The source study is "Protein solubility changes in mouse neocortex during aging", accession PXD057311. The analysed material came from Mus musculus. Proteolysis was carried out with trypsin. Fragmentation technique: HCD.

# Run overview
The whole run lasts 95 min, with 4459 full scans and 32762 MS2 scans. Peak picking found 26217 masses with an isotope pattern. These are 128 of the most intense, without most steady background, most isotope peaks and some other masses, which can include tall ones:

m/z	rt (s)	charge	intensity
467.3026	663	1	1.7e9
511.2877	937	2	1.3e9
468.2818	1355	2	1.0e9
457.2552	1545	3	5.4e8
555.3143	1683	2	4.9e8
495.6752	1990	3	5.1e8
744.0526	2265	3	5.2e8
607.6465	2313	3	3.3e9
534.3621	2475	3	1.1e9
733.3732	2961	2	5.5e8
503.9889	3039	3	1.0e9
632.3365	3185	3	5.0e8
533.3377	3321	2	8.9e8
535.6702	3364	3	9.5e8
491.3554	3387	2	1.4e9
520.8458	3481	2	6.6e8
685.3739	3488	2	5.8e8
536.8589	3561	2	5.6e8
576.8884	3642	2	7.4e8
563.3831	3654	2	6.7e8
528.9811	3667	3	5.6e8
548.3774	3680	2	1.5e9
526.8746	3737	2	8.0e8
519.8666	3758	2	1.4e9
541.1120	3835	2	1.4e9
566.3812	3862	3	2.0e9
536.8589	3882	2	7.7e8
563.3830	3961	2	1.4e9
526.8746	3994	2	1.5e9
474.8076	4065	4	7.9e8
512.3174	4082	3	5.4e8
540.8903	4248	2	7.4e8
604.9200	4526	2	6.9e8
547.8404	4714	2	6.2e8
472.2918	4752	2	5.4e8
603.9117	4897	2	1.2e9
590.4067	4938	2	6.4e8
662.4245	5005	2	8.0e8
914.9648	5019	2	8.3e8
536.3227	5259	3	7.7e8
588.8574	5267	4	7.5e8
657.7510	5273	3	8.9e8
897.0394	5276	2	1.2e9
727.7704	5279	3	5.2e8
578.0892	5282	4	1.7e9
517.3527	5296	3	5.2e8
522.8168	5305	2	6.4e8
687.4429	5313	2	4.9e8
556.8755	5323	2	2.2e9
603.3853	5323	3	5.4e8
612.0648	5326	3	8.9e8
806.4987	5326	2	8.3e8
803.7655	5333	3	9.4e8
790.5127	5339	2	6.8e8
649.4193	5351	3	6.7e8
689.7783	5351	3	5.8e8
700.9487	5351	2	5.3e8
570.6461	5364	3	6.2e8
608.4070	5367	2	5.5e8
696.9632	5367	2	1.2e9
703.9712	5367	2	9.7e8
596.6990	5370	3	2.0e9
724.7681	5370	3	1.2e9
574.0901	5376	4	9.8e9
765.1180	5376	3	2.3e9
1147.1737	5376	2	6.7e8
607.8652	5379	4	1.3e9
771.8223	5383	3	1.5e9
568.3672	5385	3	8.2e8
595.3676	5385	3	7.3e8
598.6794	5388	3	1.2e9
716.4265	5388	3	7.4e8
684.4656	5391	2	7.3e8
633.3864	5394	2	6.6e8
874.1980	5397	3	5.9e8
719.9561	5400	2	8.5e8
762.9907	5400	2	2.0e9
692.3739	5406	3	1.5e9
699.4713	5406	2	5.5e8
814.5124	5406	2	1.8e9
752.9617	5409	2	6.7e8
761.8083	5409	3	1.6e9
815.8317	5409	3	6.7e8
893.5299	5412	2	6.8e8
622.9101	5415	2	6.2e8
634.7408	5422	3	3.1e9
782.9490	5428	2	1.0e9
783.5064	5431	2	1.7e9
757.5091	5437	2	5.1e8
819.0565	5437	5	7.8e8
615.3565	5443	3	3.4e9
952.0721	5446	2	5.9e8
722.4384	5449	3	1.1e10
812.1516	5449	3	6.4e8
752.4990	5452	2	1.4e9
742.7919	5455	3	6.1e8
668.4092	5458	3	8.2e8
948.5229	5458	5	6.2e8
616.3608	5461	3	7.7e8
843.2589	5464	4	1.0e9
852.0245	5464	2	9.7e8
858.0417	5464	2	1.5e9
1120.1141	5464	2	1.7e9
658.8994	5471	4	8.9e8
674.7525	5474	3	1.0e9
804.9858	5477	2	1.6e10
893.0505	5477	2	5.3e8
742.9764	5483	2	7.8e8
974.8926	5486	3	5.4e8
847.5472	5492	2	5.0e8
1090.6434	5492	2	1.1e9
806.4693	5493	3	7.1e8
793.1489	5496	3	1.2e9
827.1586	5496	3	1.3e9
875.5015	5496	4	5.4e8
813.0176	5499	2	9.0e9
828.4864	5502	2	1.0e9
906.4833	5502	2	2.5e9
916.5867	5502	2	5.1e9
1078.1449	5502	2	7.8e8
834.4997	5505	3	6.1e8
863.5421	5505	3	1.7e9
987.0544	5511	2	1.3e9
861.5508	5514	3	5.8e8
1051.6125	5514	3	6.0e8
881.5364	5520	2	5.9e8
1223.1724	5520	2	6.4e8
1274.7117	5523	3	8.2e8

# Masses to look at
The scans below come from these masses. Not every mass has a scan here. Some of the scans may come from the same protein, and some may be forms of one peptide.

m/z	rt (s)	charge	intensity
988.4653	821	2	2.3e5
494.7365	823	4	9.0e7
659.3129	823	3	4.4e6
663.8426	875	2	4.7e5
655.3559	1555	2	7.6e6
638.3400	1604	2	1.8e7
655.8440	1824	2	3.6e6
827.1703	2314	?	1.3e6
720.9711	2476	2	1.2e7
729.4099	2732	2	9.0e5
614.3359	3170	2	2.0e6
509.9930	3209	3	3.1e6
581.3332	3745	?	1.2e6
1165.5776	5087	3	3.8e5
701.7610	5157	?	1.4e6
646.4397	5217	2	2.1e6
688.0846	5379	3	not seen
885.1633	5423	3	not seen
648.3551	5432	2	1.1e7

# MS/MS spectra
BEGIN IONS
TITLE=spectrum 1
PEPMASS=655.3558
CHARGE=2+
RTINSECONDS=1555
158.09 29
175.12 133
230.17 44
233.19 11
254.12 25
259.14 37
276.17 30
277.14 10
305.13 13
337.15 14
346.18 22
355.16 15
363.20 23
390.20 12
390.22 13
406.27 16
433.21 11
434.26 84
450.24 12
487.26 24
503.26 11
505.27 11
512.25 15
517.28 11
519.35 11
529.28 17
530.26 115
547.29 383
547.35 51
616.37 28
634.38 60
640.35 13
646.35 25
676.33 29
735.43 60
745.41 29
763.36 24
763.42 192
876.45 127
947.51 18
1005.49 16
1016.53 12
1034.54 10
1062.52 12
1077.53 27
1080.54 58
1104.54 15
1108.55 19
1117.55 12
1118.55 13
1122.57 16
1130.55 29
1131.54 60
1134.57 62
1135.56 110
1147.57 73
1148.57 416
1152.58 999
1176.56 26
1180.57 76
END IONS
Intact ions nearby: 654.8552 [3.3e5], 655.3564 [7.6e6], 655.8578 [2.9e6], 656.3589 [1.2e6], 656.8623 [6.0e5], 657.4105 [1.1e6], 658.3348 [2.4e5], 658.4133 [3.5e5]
Assignments: 175.12 -> y1, 276.17 -> y2, 363.20 -> y3, 450.24 -> y4, 547.29 -> y5, 676.33 -> y6, 763.36 -> y7, 876.45 -> y8, 434.26 -> b1, 547.35 -> b2, 634.38 -> b3, 763.42 -> b4, 947.51 -> b6, 1034.54 -> b7, 158.09 -> y1-17, 259.14 -> y2-17, 346.18 -> y3-17, 433.21 -> y4-17, 529.28 -> y5-18, 530.26 -> y5-17, 616.37 -> b3-18, 745.41 -> b4-18, 1016.53 -> b7-18, 406.27 -> a1, 519.35 -> a2, 735.43 -> a4, 646.35 -> precursor-18^2+
Proposed sequence: (+304.21)-ELSEPSSTR (prob. 99%)
Source protein: Carbamoyl-phosphate synthase [ammonia], mitochondrial (Cps1, Q8C196)

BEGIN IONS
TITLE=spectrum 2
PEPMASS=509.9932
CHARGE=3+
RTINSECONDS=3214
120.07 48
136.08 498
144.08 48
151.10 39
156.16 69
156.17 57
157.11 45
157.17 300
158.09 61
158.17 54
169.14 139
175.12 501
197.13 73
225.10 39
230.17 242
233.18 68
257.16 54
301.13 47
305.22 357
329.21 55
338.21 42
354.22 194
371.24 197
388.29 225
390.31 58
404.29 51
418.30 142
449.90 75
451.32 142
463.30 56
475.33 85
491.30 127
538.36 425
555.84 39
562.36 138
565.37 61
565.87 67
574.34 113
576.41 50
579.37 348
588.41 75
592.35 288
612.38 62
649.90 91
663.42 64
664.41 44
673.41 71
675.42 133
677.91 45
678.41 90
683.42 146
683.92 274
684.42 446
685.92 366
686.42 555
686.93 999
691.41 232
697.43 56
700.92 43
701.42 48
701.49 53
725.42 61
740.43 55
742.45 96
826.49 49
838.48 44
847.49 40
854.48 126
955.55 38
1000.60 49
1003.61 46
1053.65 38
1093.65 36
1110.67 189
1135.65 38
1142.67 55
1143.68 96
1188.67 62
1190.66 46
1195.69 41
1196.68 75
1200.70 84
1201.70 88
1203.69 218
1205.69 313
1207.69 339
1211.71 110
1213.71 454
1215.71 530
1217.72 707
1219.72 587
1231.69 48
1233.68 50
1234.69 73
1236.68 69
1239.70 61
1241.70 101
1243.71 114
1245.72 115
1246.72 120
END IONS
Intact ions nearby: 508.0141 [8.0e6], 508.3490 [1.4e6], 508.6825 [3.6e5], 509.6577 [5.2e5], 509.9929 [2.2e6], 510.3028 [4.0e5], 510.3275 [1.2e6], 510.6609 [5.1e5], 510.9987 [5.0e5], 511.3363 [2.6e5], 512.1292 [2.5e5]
Assignments: 175.12 -> y1, 371.24 -> y3, 1053.65 -> y6, 1110.67 -> y7, 555.84 -> y7^2+, 418.30 -> b1, 475.33 -> b2, 562.36 -> b3, 725.42 -> b4, 579.37 -> b5^2+, 157.11 -> y1-18, 158.09 -> y1-17, 257.16 -> y2-17, 354.22 -> y3-17, 1093.65 -> y7-17, 390.31 -> a1, 697.43 -> a4, 136.08 -> immonium Y, 305.22 -> tag ion
Proposed sequence: (+304.21)-LGSYK(+304.21)PVR (prob. 98%)
Source protein: Endoplasmic reticulum-Golgi intermediate compartment protein 2 (Ergic2, Q9CR89)

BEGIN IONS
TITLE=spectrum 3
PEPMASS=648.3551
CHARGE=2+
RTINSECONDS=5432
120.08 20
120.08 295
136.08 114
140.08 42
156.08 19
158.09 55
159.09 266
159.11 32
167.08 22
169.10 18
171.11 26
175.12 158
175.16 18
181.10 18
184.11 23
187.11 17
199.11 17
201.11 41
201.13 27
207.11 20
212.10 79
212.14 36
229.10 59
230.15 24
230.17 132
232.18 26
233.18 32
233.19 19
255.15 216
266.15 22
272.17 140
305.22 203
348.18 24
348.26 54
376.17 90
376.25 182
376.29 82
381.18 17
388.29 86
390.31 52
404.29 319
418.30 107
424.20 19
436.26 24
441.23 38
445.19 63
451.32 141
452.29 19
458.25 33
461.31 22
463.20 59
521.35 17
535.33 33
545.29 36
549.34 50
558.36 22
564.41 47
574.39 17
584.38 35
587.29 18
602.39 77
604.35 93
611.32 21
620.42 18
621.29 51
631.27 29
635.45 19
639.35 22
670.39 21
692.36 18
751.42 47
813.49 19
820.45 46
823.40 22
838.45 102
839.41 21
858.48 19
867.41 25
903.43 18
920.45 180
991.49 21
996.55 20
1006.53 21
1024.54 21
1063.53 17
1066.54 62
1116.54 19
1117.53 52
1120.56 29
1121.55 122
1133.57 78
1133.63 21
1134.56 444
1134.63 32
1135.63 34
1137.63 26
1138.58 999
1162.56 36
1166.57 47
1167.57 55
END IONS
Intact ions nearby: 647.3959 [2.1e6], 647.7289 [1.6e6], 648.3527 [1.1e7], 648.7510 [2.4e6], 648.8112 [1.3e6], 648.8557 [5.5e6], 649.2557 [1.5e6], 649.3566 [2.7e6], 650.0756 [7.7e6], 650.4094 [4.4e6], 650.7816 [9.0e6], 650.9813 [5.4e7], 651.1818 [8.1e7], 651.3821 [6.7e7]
Assignments: 175.12 -> y1, 272.17 -> y2, 458.25 -> y3, 545.29 -> y4, 692.36 -> y5, 823.40 -> y6, 920.45 -> y7, 376.25 -> b1, 604.35 -> b3, 751.42 -> b4, 838.45 -> b5, 1024.54 -> b6, 158.09 -> y1-17, 255.15 -> y2-17, 441.23 -> y3-17, 903.43 -> y7-17, 820.45 -> b5-18, 1006.53 -> b6-18, 348.26 -> a1, 996.55 -> a6, 639.35 -> precursor-18^2+, 376.17 -> internal PMF, 463.20 -> internal PMFS, 120.08 -> immonium F, 159.09 -> immonium W, 305.22 -> tag ion
Proposed sequence: (+304.21)-APMFSWPR (prob. 99%)
Source protein: Carbamoyl-phosphate synthase [ammonia], mitochondrial (Cps1, Q8C196)

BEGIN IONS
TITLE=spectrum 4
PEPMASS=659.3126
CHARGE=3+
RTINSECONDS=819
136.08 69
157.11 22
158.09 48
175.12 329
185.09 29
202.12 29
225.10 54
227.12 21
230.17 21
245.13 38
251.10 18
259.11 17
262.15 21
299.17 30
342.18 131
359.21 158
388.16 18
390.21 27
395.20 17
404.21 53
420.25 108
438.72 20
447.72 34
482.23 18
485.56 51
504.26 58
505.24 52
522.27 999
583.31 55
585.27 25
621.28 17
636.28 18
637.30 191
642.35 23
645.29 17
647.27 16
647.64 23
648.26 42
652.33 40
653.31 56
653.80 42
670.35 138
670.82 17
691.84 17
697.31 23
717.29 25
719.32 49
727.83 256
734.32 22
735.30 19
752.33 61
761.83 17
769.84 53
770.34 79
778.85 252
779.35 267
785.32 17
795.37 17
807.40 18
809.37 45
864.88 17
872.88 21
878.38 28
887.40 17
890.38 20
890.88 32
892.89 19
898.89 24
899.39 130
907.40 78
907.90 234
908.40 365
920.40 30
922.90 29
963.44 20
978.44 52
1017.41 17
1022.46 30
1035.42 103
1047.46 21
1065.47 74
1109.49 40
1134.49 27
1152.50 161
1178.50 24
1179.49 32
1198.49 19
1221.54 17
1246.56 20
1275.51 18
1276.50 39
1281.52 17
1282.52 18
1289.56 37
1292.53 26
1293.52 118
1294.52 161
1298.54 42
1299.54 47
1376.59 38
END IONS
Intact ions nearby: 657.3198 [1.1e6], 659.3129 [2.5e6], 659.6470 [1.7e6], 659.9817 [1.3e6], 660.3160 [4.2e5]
Assignments: 175.12 -> y1, 262.15 -> y2, 359.21 -> y3, 522.27 -> y4, 637.30 -> y5, 752.33 -> y6, 585.27 -> y10^2+, 653.80 -> y11^2+, 697.31 -> y12^2+, 778.85 -> y13^2+, 420.25 -> b1, 583.31 -> b2, 670.35 -> b3, 807.40 -> b4, 404.21 -> b4^2+, 447.72 -> b5^2+, 727.83 -> b10^2+, 809.37 -> b11^2+, 157.11 -> y1-18, 158.09 -> y1-17, 245.13 -> y2-17, 342.18 -> y3-17, 504.26 -> y4-18, 505.24 -> y4-17, 734.32 -> y6-18, 735.30 -> y6-17, 978.44 -> y8-17, 1065.47 -> y9-17, 1152.50 -> y10-17, 1289.56 -> y11-17, 645.29 -> y11-17^2+, 1376.59 -> y12-17, 769.84 -> y13-18^2+, 770.34 -> y13-17^2+, 652.33 -> b3-18, 395.20 -> b4-18^2+, 438.72 -> b5-18^2+, 482.23 -> b6-18^2+, 719.32 -> b10-17^2+, 892.89 -> b13-17^2+, 642.35 -> a3, 653.31 -> precursor-18^3+, 185.09 -> internal PS, 225.10 -> internal SH, 251.10 -> internal YS, 388.16 -> internal YSH, 136.08 -> immonium Y, 779.35 -> y13^2+ 13C
Proposed sequence: (+304.21)-DYSHSSSRDDYPSR (prob. 99%)
Source protein: RNA binding motif protein, X-linked-like-1 (Rbmxl1, Q91VM5)

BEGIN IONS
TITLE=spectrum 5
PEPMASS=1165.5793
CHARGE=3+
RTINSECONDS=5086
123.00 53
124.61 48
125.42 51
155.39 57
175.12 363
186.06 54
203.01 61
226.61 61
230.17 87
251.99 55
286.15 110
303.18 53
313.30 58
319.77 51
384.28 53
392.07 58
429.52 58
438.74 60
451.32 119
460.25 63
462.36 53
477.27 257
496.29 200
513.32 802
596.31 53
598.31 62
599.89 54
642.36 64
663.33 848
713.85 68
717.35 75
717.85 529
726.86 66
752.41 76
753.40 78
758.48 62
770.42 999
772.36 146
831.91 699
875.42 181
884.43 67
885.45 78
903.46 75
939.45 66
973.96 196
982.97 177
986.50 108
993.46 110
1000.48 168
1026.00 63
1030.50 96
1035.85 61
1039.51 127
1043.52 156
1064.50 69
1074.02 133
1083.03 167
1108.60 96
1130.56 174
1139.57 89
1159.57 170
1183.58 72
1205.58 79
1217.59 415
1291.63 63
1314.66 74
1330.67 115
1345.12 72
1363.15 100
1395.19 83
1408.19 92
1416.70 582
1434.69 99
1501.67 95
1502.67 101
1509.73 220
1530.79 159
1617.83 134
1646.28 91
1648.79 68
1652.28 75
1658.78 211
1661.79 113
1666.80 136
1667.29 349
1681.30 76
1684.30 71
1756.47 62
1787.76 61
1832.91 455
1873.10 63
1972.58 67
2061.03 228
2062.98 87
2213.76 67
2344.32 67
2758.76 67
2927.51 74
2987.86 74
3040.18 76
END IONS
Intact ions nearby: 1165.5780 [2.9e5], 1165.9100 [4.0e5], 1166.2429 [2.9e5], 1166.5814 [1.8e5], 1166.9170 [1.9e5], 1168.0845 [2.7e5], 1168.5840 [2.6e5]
Assignments: 175.12 -> y1, 303.18 -> y2, 513.32 -> y4, 642.36 -> y5, 770.42 -> y6, 885.45 -> y7, 986.50 -> y8, 1043.52 -> y9, 1130.56 -> y10, 1217.59 -> y11, 1330.67 -> y12, 1530.79 -> y14, 1617.83 -> y15, 1832.91 -> y17, 2061.03 -> y19, 1416.70 -> y26^2+, 1509.73 -> y28^2+, 477.27 -> b2, 663.33 -> b4, 1434.69 -> b11, 717.85 -> b11^2+, 831.91 -> b13^2+, 875.42 -> b14^2+, 939.45 -> b15^2+, 982.97 -> b16^2+, 1039.51 -> b17^2+, 1083.03 -> b18^2+, 1139.57 -> b19^2+, 1363.15 -> b24^2+, 286.15 -> y2-17, 496.29 -> y4-17, 752.41 -> y6-18, 753.40 -> y6-17, 1408.19 -> y26-17^2+, 903.46 -> b6-17, 1205.58 -> b9-17, 973.96 -> b16-18^2+, 1030.50 -> b17-18^2+, 1074.02 -> b18-18^2+, 1652.28 -> b29-17^2+, 1159.57 -> precursor-18^3+
Proposed sequence: (+304.21)-GDADTRTNSPDLDSQSLSLSSGTDQEPLQR (prob. 99%)
Source protein: Isoform 4 of Actin-binding LIM protein 2 (Ablim2, Q8BL65-4) (or a close relative)

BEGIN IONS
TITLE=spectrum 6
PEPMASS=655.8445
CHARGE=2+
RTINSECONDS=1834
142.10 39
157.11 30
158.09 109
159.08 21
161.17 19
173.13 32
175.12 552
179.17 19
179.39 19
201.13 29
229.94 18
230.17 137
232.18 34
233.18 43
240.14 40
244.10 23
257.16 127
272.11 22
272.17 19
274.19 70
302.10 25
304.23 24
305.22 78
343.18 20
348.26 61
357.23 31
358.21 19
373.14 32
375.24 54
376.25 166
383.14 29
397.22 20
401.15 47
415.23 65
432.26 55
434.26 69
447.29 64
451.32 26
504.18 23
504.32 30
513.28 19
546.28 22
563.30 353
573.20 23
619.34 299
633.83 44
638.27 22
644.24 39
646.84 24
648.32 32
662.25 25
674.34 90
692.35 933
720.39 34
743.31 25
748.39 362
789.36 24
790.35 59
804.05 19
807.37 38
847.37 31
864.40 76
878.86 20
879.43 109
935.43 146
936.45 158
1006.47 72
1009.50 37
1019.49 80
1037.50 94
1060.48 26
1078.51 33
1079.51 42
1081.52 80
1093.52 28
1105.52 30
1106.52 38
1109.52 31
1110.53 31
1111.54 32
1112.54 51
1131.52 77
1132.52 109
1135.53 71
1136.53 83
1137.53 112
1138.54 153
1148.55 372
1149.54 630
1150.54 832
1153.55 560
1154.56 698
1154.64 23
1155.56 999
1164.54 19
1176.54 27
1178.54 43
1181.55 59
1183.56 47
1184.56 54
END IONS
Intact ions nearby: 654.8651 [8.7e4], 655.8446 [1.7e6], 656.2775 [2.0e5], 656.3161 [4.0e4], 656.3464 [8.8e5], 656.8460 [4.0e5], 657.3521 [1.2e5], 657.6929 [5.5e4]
Assignments: 175.12 -> y1, 274.19 -> y2, 375.24 -> y3, 432.26 -> y4, 563.30 -> y5, 692.35 -> y6, 807.37 -> y7, 864.40 -> y8, 935.43 -> y9, 376.25 -> b1, 447.29 -> b2, 504.32 -> b3, 619.34 -> b4, 748.39 -> b5, 879.43 -> b6, 936.45 -> b7, 1037.50 -> b8, 157.11 -> y1-18, 158.09 -> y1-17, 257.16 -> y2-17, 357.23 -> y3-18, 358.21 -> y3-17, 415.23 -> y4-17, 546.28 -> y5-17, 674.34 -> y6-18, 789.36 -> y7-18, 790.35 -> y7-17, 847.37 -> y8-17, 1019.49 -> b8-18, 348.26 -> a1, 720.39 -> a5, 1009.50 -> a8, 646.84 -> precursor-18^2+, 244.10 -> internal AGD, 302.10 -> internal GDE, 373.14 -> internal AGDE, 305.22 -> tag ion
Proposed sequence: (+304.21)-AAGDEMGTVR (prob. 99%)
Source protein: Serine/threonine-protein kinase 4 (Stk4, Q9JI11)

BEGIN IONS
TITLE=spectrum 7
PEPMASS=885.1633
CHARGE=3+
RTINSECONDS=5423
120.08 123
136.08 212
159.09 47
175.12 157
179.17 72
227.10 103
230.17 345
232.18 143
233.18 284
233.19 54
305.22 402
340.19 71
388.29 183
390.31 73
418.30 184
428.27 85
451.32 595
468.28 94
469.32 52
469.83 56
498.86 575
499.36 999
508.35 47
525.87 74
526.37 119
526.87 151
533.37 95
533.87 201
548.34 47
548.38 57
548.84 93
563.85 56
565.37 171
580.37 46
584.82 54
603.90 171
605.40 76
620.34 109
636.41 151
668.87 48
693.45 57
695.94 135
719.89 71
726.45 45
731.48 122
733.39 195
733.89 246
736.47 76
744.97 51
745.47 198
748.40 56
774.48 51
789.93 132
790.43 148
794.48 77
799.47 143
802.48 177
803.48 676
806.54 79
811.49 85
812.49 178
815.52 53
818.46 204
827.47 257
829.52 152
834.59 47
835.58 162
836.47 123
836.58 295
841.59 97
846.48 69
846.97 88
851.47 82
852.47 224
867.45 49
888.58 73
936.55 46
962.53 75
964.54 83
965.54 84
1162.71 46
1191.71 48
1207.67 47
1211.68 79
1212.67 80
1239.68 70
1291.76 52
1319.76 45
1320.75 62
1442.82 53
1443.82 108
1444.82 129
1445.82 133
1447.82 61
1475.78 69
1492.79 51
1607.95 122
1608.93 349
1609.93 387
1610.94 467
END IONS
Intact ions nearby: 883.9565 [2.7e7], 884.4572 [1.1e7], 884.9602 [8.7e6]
Assignments: 451.32 -> y1, 565.37 -> y2, 636.41 -> y3, 799.47 -> y4, 962.53 -> y5, 584.82 -> b6^2+, 1239.68 -> b7, 620.34 -> b7^2+, 668.87 -> b8^2+, 733.39 -> b9^2+, 789.93 -> b10^2+, 846.48 -> b11^2+, 548.34 -> y2-17, 580.37 -> b2-18, 1211.68 -> a7, 120.08 -> immonium F, 136.08 -> immonium Y, 305.22 -> tag ion, 733.89 -> b9^2+ 13C, 790.43 -> b10^2+ 13C, 846.97 -> b11^2+ 13C, 1212.67 -> a7 13C
Proposed sequence: (+304.21)-RHPYFYAPELLYYANK(+304.21) (prob. 99%)
Source protein: Albumin (ALB, P02769, Bos taurus), a common contaminant

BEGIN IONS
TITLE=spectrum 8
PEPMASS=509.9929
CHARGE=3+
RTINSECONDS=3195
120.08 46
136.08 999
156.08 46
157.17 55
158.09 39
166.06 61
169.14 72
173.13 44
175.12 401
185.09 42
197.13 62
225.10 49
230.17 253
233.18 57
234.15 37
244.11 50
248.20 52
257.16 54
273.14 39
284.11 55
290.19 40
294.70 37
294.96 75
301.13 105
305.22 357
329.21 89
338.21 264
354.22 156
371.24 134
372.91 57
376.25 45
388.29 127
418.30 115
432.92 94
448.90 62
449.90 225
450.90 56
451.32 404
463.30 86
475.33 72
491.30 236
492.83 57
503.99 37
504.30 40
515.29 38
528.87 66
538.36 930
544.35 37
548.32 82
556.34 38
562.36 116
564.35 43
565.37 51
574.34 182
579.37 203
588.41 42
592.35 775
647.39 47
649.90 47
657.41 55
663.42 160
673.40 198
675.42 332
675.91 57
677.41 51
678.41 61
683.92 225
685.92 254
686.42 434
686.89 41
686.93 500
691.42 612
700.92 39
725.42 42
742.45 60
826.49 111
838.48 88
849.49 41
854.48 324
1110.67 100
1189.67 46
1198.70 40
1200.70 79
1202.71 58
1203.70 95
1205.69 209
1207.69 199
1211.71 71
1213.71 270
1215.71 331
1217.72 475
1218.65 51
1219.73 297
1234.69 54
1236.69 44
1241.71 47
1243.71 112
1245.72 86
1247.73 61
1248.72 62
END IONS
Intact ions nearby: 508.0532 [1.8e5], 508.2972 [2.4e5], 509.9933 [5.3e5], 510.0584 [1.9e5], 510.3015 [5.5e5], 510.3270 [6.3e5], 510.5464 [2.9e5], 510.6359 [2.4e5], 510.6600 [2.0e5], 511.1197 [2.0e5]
Same precursor as scan 2 and at about the same time. Shared peaks include scan 2's b1, b2, b3, b4, b5^2+, y1, y3 and y7.
Assignments: 175.12 -> y1, 371.24 -> y3, 1110.67 -> y7, 418.30 -> b1, 475.33 -> b2, 562.36 -> b3, 725.42 -> b4, 579.37 -> b5^2+, 158.09 -> y1-17, 257.16 -> y2-17, 354.22 -> y3-17, 544.35 -> b3-18, 503.99 -> precursor-18^3+, 136.08 -> immonium Y, 305.22 -> tag ion
Proposed sequence: (+304.21)-LGSYK(+304.21)PVR (prob. 95%)
Source protein: Endoplasmic reticulum-Golgi intermediate compartment protein 2 (Ergic2, Q9CR89)

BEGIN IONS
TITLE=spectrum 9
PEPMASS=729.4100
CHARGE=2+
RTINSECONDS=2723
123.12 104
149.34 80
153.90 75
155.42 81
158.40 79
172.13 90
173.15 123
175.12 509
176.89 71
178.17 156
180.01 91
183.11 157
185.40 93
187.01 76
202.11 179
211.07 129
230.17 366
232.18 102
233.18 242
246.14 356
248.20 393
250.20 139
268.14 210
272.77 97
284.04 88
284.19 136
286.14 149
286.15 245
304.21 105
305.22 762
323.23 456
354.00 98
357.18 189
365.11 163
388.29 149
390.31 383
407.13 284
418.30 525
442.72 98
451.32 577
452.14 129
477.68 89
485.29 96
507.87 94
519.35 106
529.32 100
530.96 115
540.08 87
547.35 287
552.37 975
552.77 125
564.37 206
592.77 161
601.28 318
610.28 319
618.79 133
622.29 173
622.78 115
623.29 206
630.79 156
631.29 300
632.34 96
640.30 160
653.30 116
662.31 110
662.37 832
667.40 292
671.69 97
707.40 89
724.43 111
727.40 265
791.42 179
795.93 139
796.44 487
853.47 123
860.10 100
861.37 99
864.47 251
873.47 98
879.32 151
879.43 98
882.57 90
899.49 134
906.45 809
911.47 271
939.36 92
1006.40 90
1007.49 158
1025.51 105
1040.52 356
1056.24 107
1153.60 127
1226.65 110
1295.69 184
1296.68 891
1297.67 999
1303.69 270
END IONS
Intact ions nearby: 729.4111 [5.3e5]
Assignments: 451.32 -> y1, 667.40 -> y3, 796.44 -> y4, 911.47 -> y5, 1040.52 -> y6, 418.30 -> b1, 547.35 -> b2, 662.37 -> b3, 791.42 -> b4, 1007.49 -> b6, 390.31 -> a1, 519.35 -> a2, 305.22 -> tag ion
Proposed sequence: (+304.21)-LEDEESK(+304.21) (prob. 45%); (+304.21)-ELDEESK(+304.21) (prob. 25%)
Two adjacent residues could be the other way round.

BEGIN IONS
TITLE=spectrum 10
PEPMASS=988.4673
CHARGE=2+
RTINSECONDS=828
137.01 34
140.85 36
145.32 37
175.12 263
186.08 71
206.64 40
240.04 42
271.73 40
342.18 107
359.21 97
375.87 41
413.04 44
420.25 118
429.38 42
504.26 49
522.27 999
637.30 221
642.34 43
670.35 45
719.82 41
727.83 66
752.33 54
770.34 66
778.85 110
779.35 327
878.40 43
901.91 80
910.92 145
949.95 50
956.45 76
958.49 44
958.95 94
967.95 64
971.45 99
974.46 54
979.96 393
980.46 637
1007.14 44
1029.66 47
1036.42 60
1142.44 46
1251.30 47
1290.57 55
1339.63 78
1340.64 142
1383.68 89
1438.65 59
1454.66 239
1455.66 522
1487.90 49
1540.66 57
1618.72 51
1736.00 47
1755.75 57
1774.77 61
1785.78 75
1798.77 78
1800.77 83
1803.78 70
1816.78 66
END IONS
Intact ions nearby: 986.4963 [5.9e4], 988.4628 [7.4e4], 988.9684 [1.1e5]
The same neutral mass as scan 4, at another charge and at about the same time. The peaks in common include that scan's b3, b10^2+, y1, y3, y4, y5, y6 and y13^2+.
Assignments: 175.12 -> y1, 359.21 -> y3, 522.27 -> y4, 637.30 -> y5, 752.33 -> y6, 778.85 -> y13^2+, 420.25 -> b1, 670.35 -> b3, 1339.63 -> b9, 1454.66 -> b10, 727.83 -> b10^2+, 342.18 -> y3-17, 504.26 -> y4-18, 770.34 -> y13-17^2+
Proposed sequence: (+304.21)-DYSHSSSRDDYPSR (prob. 99%)
Source protein: RNA binding motif protein, X-linked-like-1 (Rbmxl1, Q91VM5)

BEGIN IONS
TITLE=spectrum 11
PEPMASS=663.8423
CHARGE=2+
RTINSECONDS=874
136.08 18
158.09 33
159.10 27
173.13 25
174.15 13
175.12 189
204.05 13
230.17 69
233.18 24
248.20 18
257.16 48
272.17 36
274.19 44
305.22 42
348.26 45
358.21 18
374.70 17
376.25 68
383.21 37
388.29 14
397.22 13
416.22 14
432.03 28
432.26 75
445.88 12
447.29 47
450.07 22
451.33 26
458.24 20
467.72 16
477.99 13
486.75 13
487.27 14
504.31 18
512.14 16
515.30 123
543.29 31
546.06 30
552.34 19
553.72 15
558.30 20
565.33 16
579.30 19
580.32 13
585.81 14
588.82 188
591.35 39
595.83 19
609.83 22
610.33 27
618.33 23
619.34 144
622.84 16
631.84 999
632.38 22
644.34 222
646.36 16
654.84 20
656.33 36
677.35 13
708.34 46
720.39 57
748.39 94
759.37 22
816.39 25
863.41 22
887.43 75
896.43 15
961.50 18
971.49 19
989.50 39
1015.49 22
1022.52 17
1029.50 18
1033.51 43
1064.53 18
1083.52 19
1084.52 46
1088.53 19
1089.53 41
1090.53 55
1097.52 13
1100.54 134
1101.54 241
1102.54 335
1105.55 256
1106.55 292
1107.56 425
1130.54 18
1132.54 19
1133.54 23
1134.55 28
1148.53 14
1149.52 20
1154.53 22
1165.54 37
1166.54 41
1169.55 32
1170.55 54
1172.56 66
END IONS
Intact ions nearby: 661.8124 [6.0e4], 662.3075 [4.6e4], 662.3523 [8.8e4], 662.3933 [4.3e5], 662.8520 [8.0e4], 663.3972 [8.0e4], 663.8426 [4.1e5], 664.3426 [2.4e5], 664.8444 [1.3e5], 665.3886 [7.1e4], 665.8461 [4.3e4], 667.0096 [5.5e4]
Against scan 6, this peptide measures about 16.00 Da heavier. The peaks in common include that scan's b1, b2, b3, b4, b5, y1, y2 and y4. Shifted by that mass: that scan's y5 to 579.30, y6 to 708.34.
Assignments: 175.12 -> y1, 274.19 -> y2, 432.26 -> y4, 579.30 -> y5, 708.34 -> y6, 376.25 -> b1, 447.29 -> b2, 504.31 -> b3, 619.34 -> b4, 748.39 -> b5, 158.09 -> y1-17, 257.16 -> y2-17, 358.21 -> y3-17, 515.30 -> y5-64, 644.34 -> y6-64, 759.37 -> y7-64, 816.39 -> y8-64, 887.43 -> y9-64, 989.50 -> b8-64, 1134.55 -> b9-18, 348.26 -> a1, 591.35 -> a4, 720.39 -> a5, 631.84 -> precursor-64^2+, 654.84 -> precursor-18^2+, 305.22 -> tag ion
Proposed sequence: (+304.21)-AAGDEM(+15.99)GTVR (prob. 99%)
Source protein: Serine/threonine-protein kinase 4 (Stk4, Q9JI11)

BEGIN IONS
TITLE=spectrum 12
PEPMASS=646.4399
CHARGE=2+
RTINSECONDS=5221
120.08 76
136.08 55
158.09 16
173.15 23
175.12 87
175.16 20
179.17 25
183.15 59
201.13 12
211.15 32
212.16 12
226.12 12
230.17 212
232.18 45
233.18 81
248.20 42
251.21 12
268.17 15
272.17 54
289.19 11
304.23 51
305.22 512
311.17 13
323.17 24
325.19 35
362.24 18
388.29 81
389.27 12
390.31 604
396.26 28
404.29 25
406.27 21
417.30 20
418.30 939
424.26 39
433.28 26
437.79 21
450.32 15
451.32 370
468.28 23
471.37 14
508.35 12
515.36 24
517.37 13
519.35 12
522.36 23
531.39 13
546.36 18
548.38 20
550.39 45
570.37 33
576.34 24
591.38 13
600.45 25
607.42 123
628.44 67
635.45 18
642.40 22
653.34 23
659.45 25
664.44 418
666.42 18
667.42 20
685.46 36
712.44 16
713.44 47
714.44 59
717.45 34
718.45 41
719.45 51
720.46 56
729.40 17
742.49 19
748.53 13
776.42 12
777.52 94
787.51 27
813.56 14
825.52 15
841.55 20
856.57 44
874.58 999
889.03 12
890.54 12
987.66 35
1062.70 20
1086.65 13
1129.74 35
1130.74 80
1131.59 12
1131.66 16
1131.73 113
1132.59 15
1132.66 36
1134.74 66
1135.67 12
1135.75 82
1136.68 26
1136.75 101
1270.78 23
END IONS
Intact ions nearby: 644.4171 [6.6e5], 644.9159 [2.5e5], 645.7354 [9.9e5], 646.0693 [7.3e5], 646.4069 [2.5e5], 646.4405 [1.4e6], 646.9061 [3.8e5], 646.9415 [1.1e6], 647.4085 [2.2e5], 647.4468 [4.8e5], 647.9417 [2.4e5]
Assignments: 451.32 -> y1, 550.39 -> y2, 607.42 -> y3, 664.44 -> y4, 777.52 -> y5, 874.58 -> y6, 437.79 -> y6^2+, 418.30 -> b1, 515.36 -> b2, 628.44 -> b3, 685.46 -> b4, 742.49 -> b5, 841.55 -> b6, 390.31 -> a1, 600.45 -> a3, 813.56 -> a6, 183.15 -> internal PI-28, 211.15 -> internal PI, 268.17 -> internal PIG, 325.19 -> internal PIGG, 424.26 -> internal PIGGV, 305.22 -> tag ion
Proposed sequence: (+304.21)-IPIGGVK(+304.21) (prob. 50%); (+304.21)-LPLGGVK(+304.21) (prob. 50%)
Mass alone cannot separate the I and L versions.
Source protein: E3 ubiquitin-protein ligase RBBP6 (Rbbp6, P97868) (or a close relative)

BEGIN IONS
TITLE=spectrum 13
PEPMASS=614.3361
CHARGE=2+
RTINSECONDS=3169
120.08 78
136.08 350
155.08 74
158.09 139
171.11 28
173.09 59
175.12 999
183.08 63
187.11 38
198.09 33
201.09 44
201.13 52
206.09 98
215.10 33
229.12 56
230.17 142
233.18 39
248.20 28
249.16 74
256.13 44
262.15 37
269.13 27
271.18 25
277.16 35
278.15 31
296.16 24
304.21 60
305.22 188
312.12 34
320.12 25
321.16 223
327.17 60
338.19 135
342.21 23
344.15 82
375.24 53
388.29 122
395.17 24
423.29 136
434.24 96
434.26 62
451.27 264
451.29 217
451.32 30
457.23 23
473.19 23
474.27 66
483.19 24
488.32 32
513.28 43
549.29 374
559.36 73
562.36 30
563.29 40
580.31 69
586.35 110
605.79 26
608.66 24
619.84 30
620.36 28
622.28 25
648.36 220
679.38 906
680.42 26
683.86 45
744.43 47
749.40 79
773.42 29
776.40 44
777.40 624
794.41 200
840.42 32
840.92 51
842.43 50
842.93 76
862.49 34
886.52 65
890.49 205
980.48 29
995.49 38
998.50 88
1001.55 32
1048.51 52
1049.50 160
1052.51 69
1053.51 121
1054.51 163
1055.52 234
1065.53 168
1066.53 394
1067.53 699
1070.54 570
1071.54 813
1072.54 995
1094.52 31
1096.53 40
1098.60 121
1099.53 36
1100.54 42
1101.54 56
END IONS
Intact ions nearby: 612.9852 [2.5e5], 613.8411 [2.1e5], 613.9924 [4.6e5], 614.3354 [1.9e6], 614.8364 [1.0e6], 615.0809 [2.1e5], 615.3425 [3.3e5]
Assignments: 175.12 -> y1, 338.19 -> y2, 451.27 -> y3, 580.31 -> y4, 679.38 -> y5, 794.41 -> y6, 434.26 -> b1, 549.29 -> b2, 648.36 -> b3, 777.40 -> b4, 890.49 -> b5, 158.09 -> y1-17, 321.16 -> y2-17, 434.24 -> y3-17, 563.29 -> y4-17, 776.40 -> y6-18, 620.36 -> a3, 749.40 -> a4, 862.49 -> a5, 342.21 -> internal VEL, 344.15 -> internal DVE, 457.23 -> internal DVEL, 136.08 -> immonium Y, 305.22 -> tag ion
Proposed sequence: (+304.21)-EDVELYR (prob. 99%)
Source protein: Apolipoprotein A-I (Apoa1, Q00623)

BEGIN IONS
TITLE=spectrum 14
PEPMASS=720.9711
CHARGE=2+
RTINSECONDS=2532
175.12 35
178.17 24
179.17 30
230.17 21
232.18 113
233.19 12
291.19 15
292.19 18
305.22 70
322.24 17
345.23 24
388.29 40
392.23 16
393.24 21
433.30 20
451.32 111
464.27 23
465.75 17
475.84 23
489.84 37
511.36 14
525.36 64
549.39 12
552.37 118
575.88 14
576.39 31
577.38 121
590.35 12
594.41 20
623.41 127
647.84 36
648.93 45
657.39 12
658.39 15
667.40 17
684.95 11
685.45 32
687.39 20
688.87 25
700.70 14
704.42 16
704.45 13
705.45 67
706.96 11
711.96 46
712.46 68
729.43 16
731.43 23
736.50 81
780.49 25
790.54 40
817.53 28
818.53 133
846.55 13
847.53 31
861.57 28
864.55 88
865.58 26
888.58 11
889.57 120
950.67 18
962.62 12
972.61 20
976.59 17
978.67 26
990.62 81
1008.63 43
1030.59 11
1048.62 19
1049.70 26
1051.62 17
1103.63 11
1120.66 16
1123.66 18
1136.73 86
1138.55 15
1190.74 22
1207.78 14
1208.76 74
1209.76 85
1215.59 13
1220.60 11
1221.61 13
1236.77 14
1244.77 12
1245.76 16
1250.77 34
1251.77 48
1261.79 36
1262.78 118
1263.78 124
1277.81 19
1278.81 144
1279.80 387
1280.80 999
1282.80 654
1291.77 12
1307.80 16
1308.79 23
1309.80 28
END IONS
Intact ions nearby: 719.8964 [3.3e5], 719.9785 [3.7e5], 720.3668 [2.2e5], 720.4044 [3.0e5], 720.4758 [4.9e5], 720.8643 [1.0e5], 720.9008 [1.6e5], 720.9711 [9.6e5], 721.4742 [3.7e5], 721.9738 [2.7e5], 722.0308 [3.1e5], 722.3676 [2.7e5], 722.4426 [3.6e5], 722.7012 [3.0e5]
Assignments: 451.32 -> y1, 552.37 -> y2, 623.41 -> y3, 736.50 -> y4, 705.45 -> b4, 818.53 -> b5, 889.57 -> b6, 990.62 -> b7, 817.53 -> y5-18, 972.61 -> b7-18, 790.54 -> a5, 861.57 -> a6, 962.62 -> a7, 711.96 -> precursor-18^2+, 712.46 -> precursor-17^2+, 305.22 -> tag ion
Proposed sequence: (+304.21)-VTTVLATK(+304.21) (prob. 85%)
Source protein: Vacuolar protein sorting 13D (Vps13d, B1ART2)

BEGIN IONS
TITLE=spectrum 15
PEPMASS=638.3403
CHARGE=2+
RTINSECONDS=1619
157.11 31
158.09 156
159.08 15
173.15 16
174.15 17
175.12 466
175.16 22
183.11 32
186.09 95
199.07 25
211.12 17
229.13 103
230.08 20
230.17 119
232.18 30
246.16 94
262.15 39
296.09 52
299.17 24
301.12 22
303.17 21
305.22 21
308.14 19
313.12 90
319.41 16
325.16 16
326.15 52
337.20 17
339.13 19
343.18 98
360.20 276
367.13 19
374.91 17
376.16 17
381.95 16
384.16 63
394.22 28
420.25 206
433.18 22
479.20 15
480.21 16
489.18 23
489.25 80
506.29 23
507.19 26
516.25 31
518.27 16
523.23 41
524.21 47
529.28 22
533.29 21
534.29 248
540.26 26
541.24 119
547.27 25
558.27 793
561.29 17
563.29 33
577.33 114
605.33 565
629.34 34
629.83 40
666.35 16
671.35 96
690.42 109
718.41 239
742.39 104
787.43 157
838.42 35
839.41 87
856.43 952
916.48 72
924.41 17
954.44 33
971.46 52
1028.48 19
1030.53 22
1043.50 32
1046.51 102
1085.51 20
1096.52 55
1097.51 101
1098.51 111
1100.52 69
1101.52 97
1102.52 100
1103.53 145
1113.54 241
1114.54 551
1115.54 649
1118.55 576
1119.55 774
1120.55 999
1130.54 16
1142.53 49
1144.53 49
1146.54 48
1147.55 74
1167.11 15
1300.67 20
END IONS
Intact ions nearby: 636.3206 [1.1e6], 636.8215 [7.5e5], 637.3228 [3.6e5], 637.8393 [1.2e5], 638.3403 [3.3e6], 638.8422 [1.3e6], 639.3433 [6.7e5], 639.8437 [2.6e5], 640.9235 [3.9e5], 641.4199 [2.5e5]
Assignments: 175.12 -> y1, 671.35 -> y6, 742.39 -> y7, 856.43 -> y8, 420.25 -> b1, 534.29 -> b2, 605.33 -> b3, 157.11 -> y1-18, 158.09 -> y1-17, 838.42 -> y8-18, 839.41 -> y8-17, 506.29 -> a2, 577.33 -> a3, 629.34 -> precursor-18^2+, 629.83 -> precursor-17^2+, 305.22 -> tag ion
Proposed sequence: (+304.21)-DNAGPEVNR (prob. 85%)
Source protein: Vacuolar protein sorting 13D (Vps13d, B1ART2)

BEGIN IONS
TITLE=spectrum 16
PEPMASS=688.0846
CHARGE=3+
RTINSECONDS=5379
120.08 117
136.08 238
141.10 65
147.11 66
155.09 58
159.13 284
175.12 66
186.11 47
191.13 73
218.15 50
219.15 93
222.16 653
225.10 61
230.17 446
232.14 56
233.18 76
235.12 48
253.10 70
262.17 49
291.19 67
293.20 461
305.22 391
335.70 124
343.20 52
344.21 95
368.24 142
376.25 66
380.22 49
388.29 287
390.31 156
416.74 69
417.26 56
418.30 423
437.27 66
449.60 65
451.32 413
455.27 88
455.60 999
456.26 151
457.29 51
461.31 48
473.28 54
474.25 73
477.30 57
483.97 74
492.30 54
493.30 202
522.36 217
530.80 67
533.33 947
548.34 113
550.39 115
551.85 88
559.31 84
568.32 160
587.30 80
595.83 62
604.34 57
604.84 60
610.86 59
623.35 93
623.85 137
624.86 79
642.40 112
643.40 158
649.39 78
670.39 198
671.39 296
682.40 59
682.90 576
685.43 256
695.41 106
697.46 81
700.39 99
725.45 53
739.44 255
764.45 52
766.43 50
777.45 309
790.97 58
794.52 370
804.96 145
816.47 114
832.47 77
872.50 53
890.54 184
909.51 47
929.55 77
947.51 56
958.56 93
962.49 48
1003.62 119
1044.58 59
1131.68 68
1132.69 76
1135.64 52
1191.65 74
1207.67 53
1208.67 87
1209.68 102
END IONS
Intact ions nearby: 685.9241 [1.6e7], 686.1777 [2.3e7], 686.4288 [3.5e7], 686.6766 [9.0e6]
Assignments: 451.32 -> y1, 550.39 -> y2, 697.46 -> y3, 794.52 -> y4, 376.25 -> b1, 477.30 -> b2, 548.34 -> b3, 649.39 -> b4, 777.45 -> b5, 890.54 -> b6, 1003.62 -> b7, 1131.68 -> b8, 120.08 -> immonium F, 305.22 -> tag ion, 1132.69 -> b8 13C
Proposed sequence: (+304.21)-ATATQLLQHPFVK(+304.21) (prob. 90%)
Source protein: Serine/threonine-protein kinase 4 (Stk4, Q9JI11)

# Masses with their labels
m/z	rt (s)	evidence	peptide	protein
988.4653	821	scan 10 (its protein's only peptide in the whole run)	(+304.21)-DYSHSSSRDDYPSR	Rbmxl1 (rests on one peptide)
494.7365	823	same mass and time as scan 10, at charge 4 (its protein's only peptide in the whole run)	(+304.21)-DYSHSSSRDDYPSR	Rbmxl1 (rests on one peptide)
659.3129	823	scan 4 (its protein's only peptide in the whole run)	(+304.21)-DYSHSSSRDDYPSR	Rbmxl1 (rests on one peptide)
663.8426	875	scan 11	(+304.21)-AAGDEM(+15.99)GTVR	Stk4
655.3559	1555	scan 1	(+304.21)-ELSEPSSTR	Cps1
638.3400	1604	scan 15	(+304.21)-DNAGPEVNR	Vps13d
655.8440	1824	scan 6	(+304.21)-AAGDEMGTVR	Stk4
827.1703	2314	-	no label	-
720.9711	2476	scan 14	(+304.21)-VTTVLATK(+304.21)	Vps13d
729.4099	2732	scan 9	(+304.21)-LEDEESK(+304.21) (only a guess)	-
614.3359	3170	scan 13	(+304.21)-EDVELYR	Apoa1
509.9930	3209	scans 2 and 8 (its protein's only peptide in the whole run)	(+304.21)-LGSYK(+304.21)PVR	Ergic2 (rests on one peptide)
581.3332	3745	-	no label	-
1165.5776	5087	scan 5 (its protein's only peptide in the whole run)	(+304.21)-GDADTRTNSPDLDSQSLSLSSGTDQEPLQR	Ablim2 (or a close relative) (rests on one peptide)
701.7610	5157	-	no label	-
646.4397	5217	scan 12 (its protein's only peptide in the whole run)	(+304.21)-IPIGGVK(+304.21) (I or L uncertain)	Rbbp6 (or a close relative) (rests on one peptide)
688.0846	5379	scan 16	(+304.21)-ATATQLLQHPFVK(+304.21)	Stk4
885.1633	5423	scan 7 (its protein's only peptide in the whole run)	(+304.21)-RHPYFYAPELLYYANK(+304.21)	ALB of Bos taurus, a contaminant (rests on one peptide)
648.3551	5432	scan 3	(+304.21)-APMFSWPR	Cps1

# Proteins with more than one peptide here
- Scans 1 and 3: 2 peptides of Carbamoyl-phosphate synthase [ammonia], mitochondrial (Cps1, Q8C196). These scans cover residues 842-850 and 1310-1317 of its 1500 residues.
- Scans 6, 11 and 16: 2 peptides of Serine/threonine-protein kinase 4 (Stk4, Q9JI11). These scans cover residues 270-282 and 333-342 of its 487 residues.
- Scans 14 and 15: 2 peptides of Vacuolar protein sorting 13D (Vps13d, B1ART2). These scans cover residues 1326-1333 and 1444-1452 of its 4390 residues.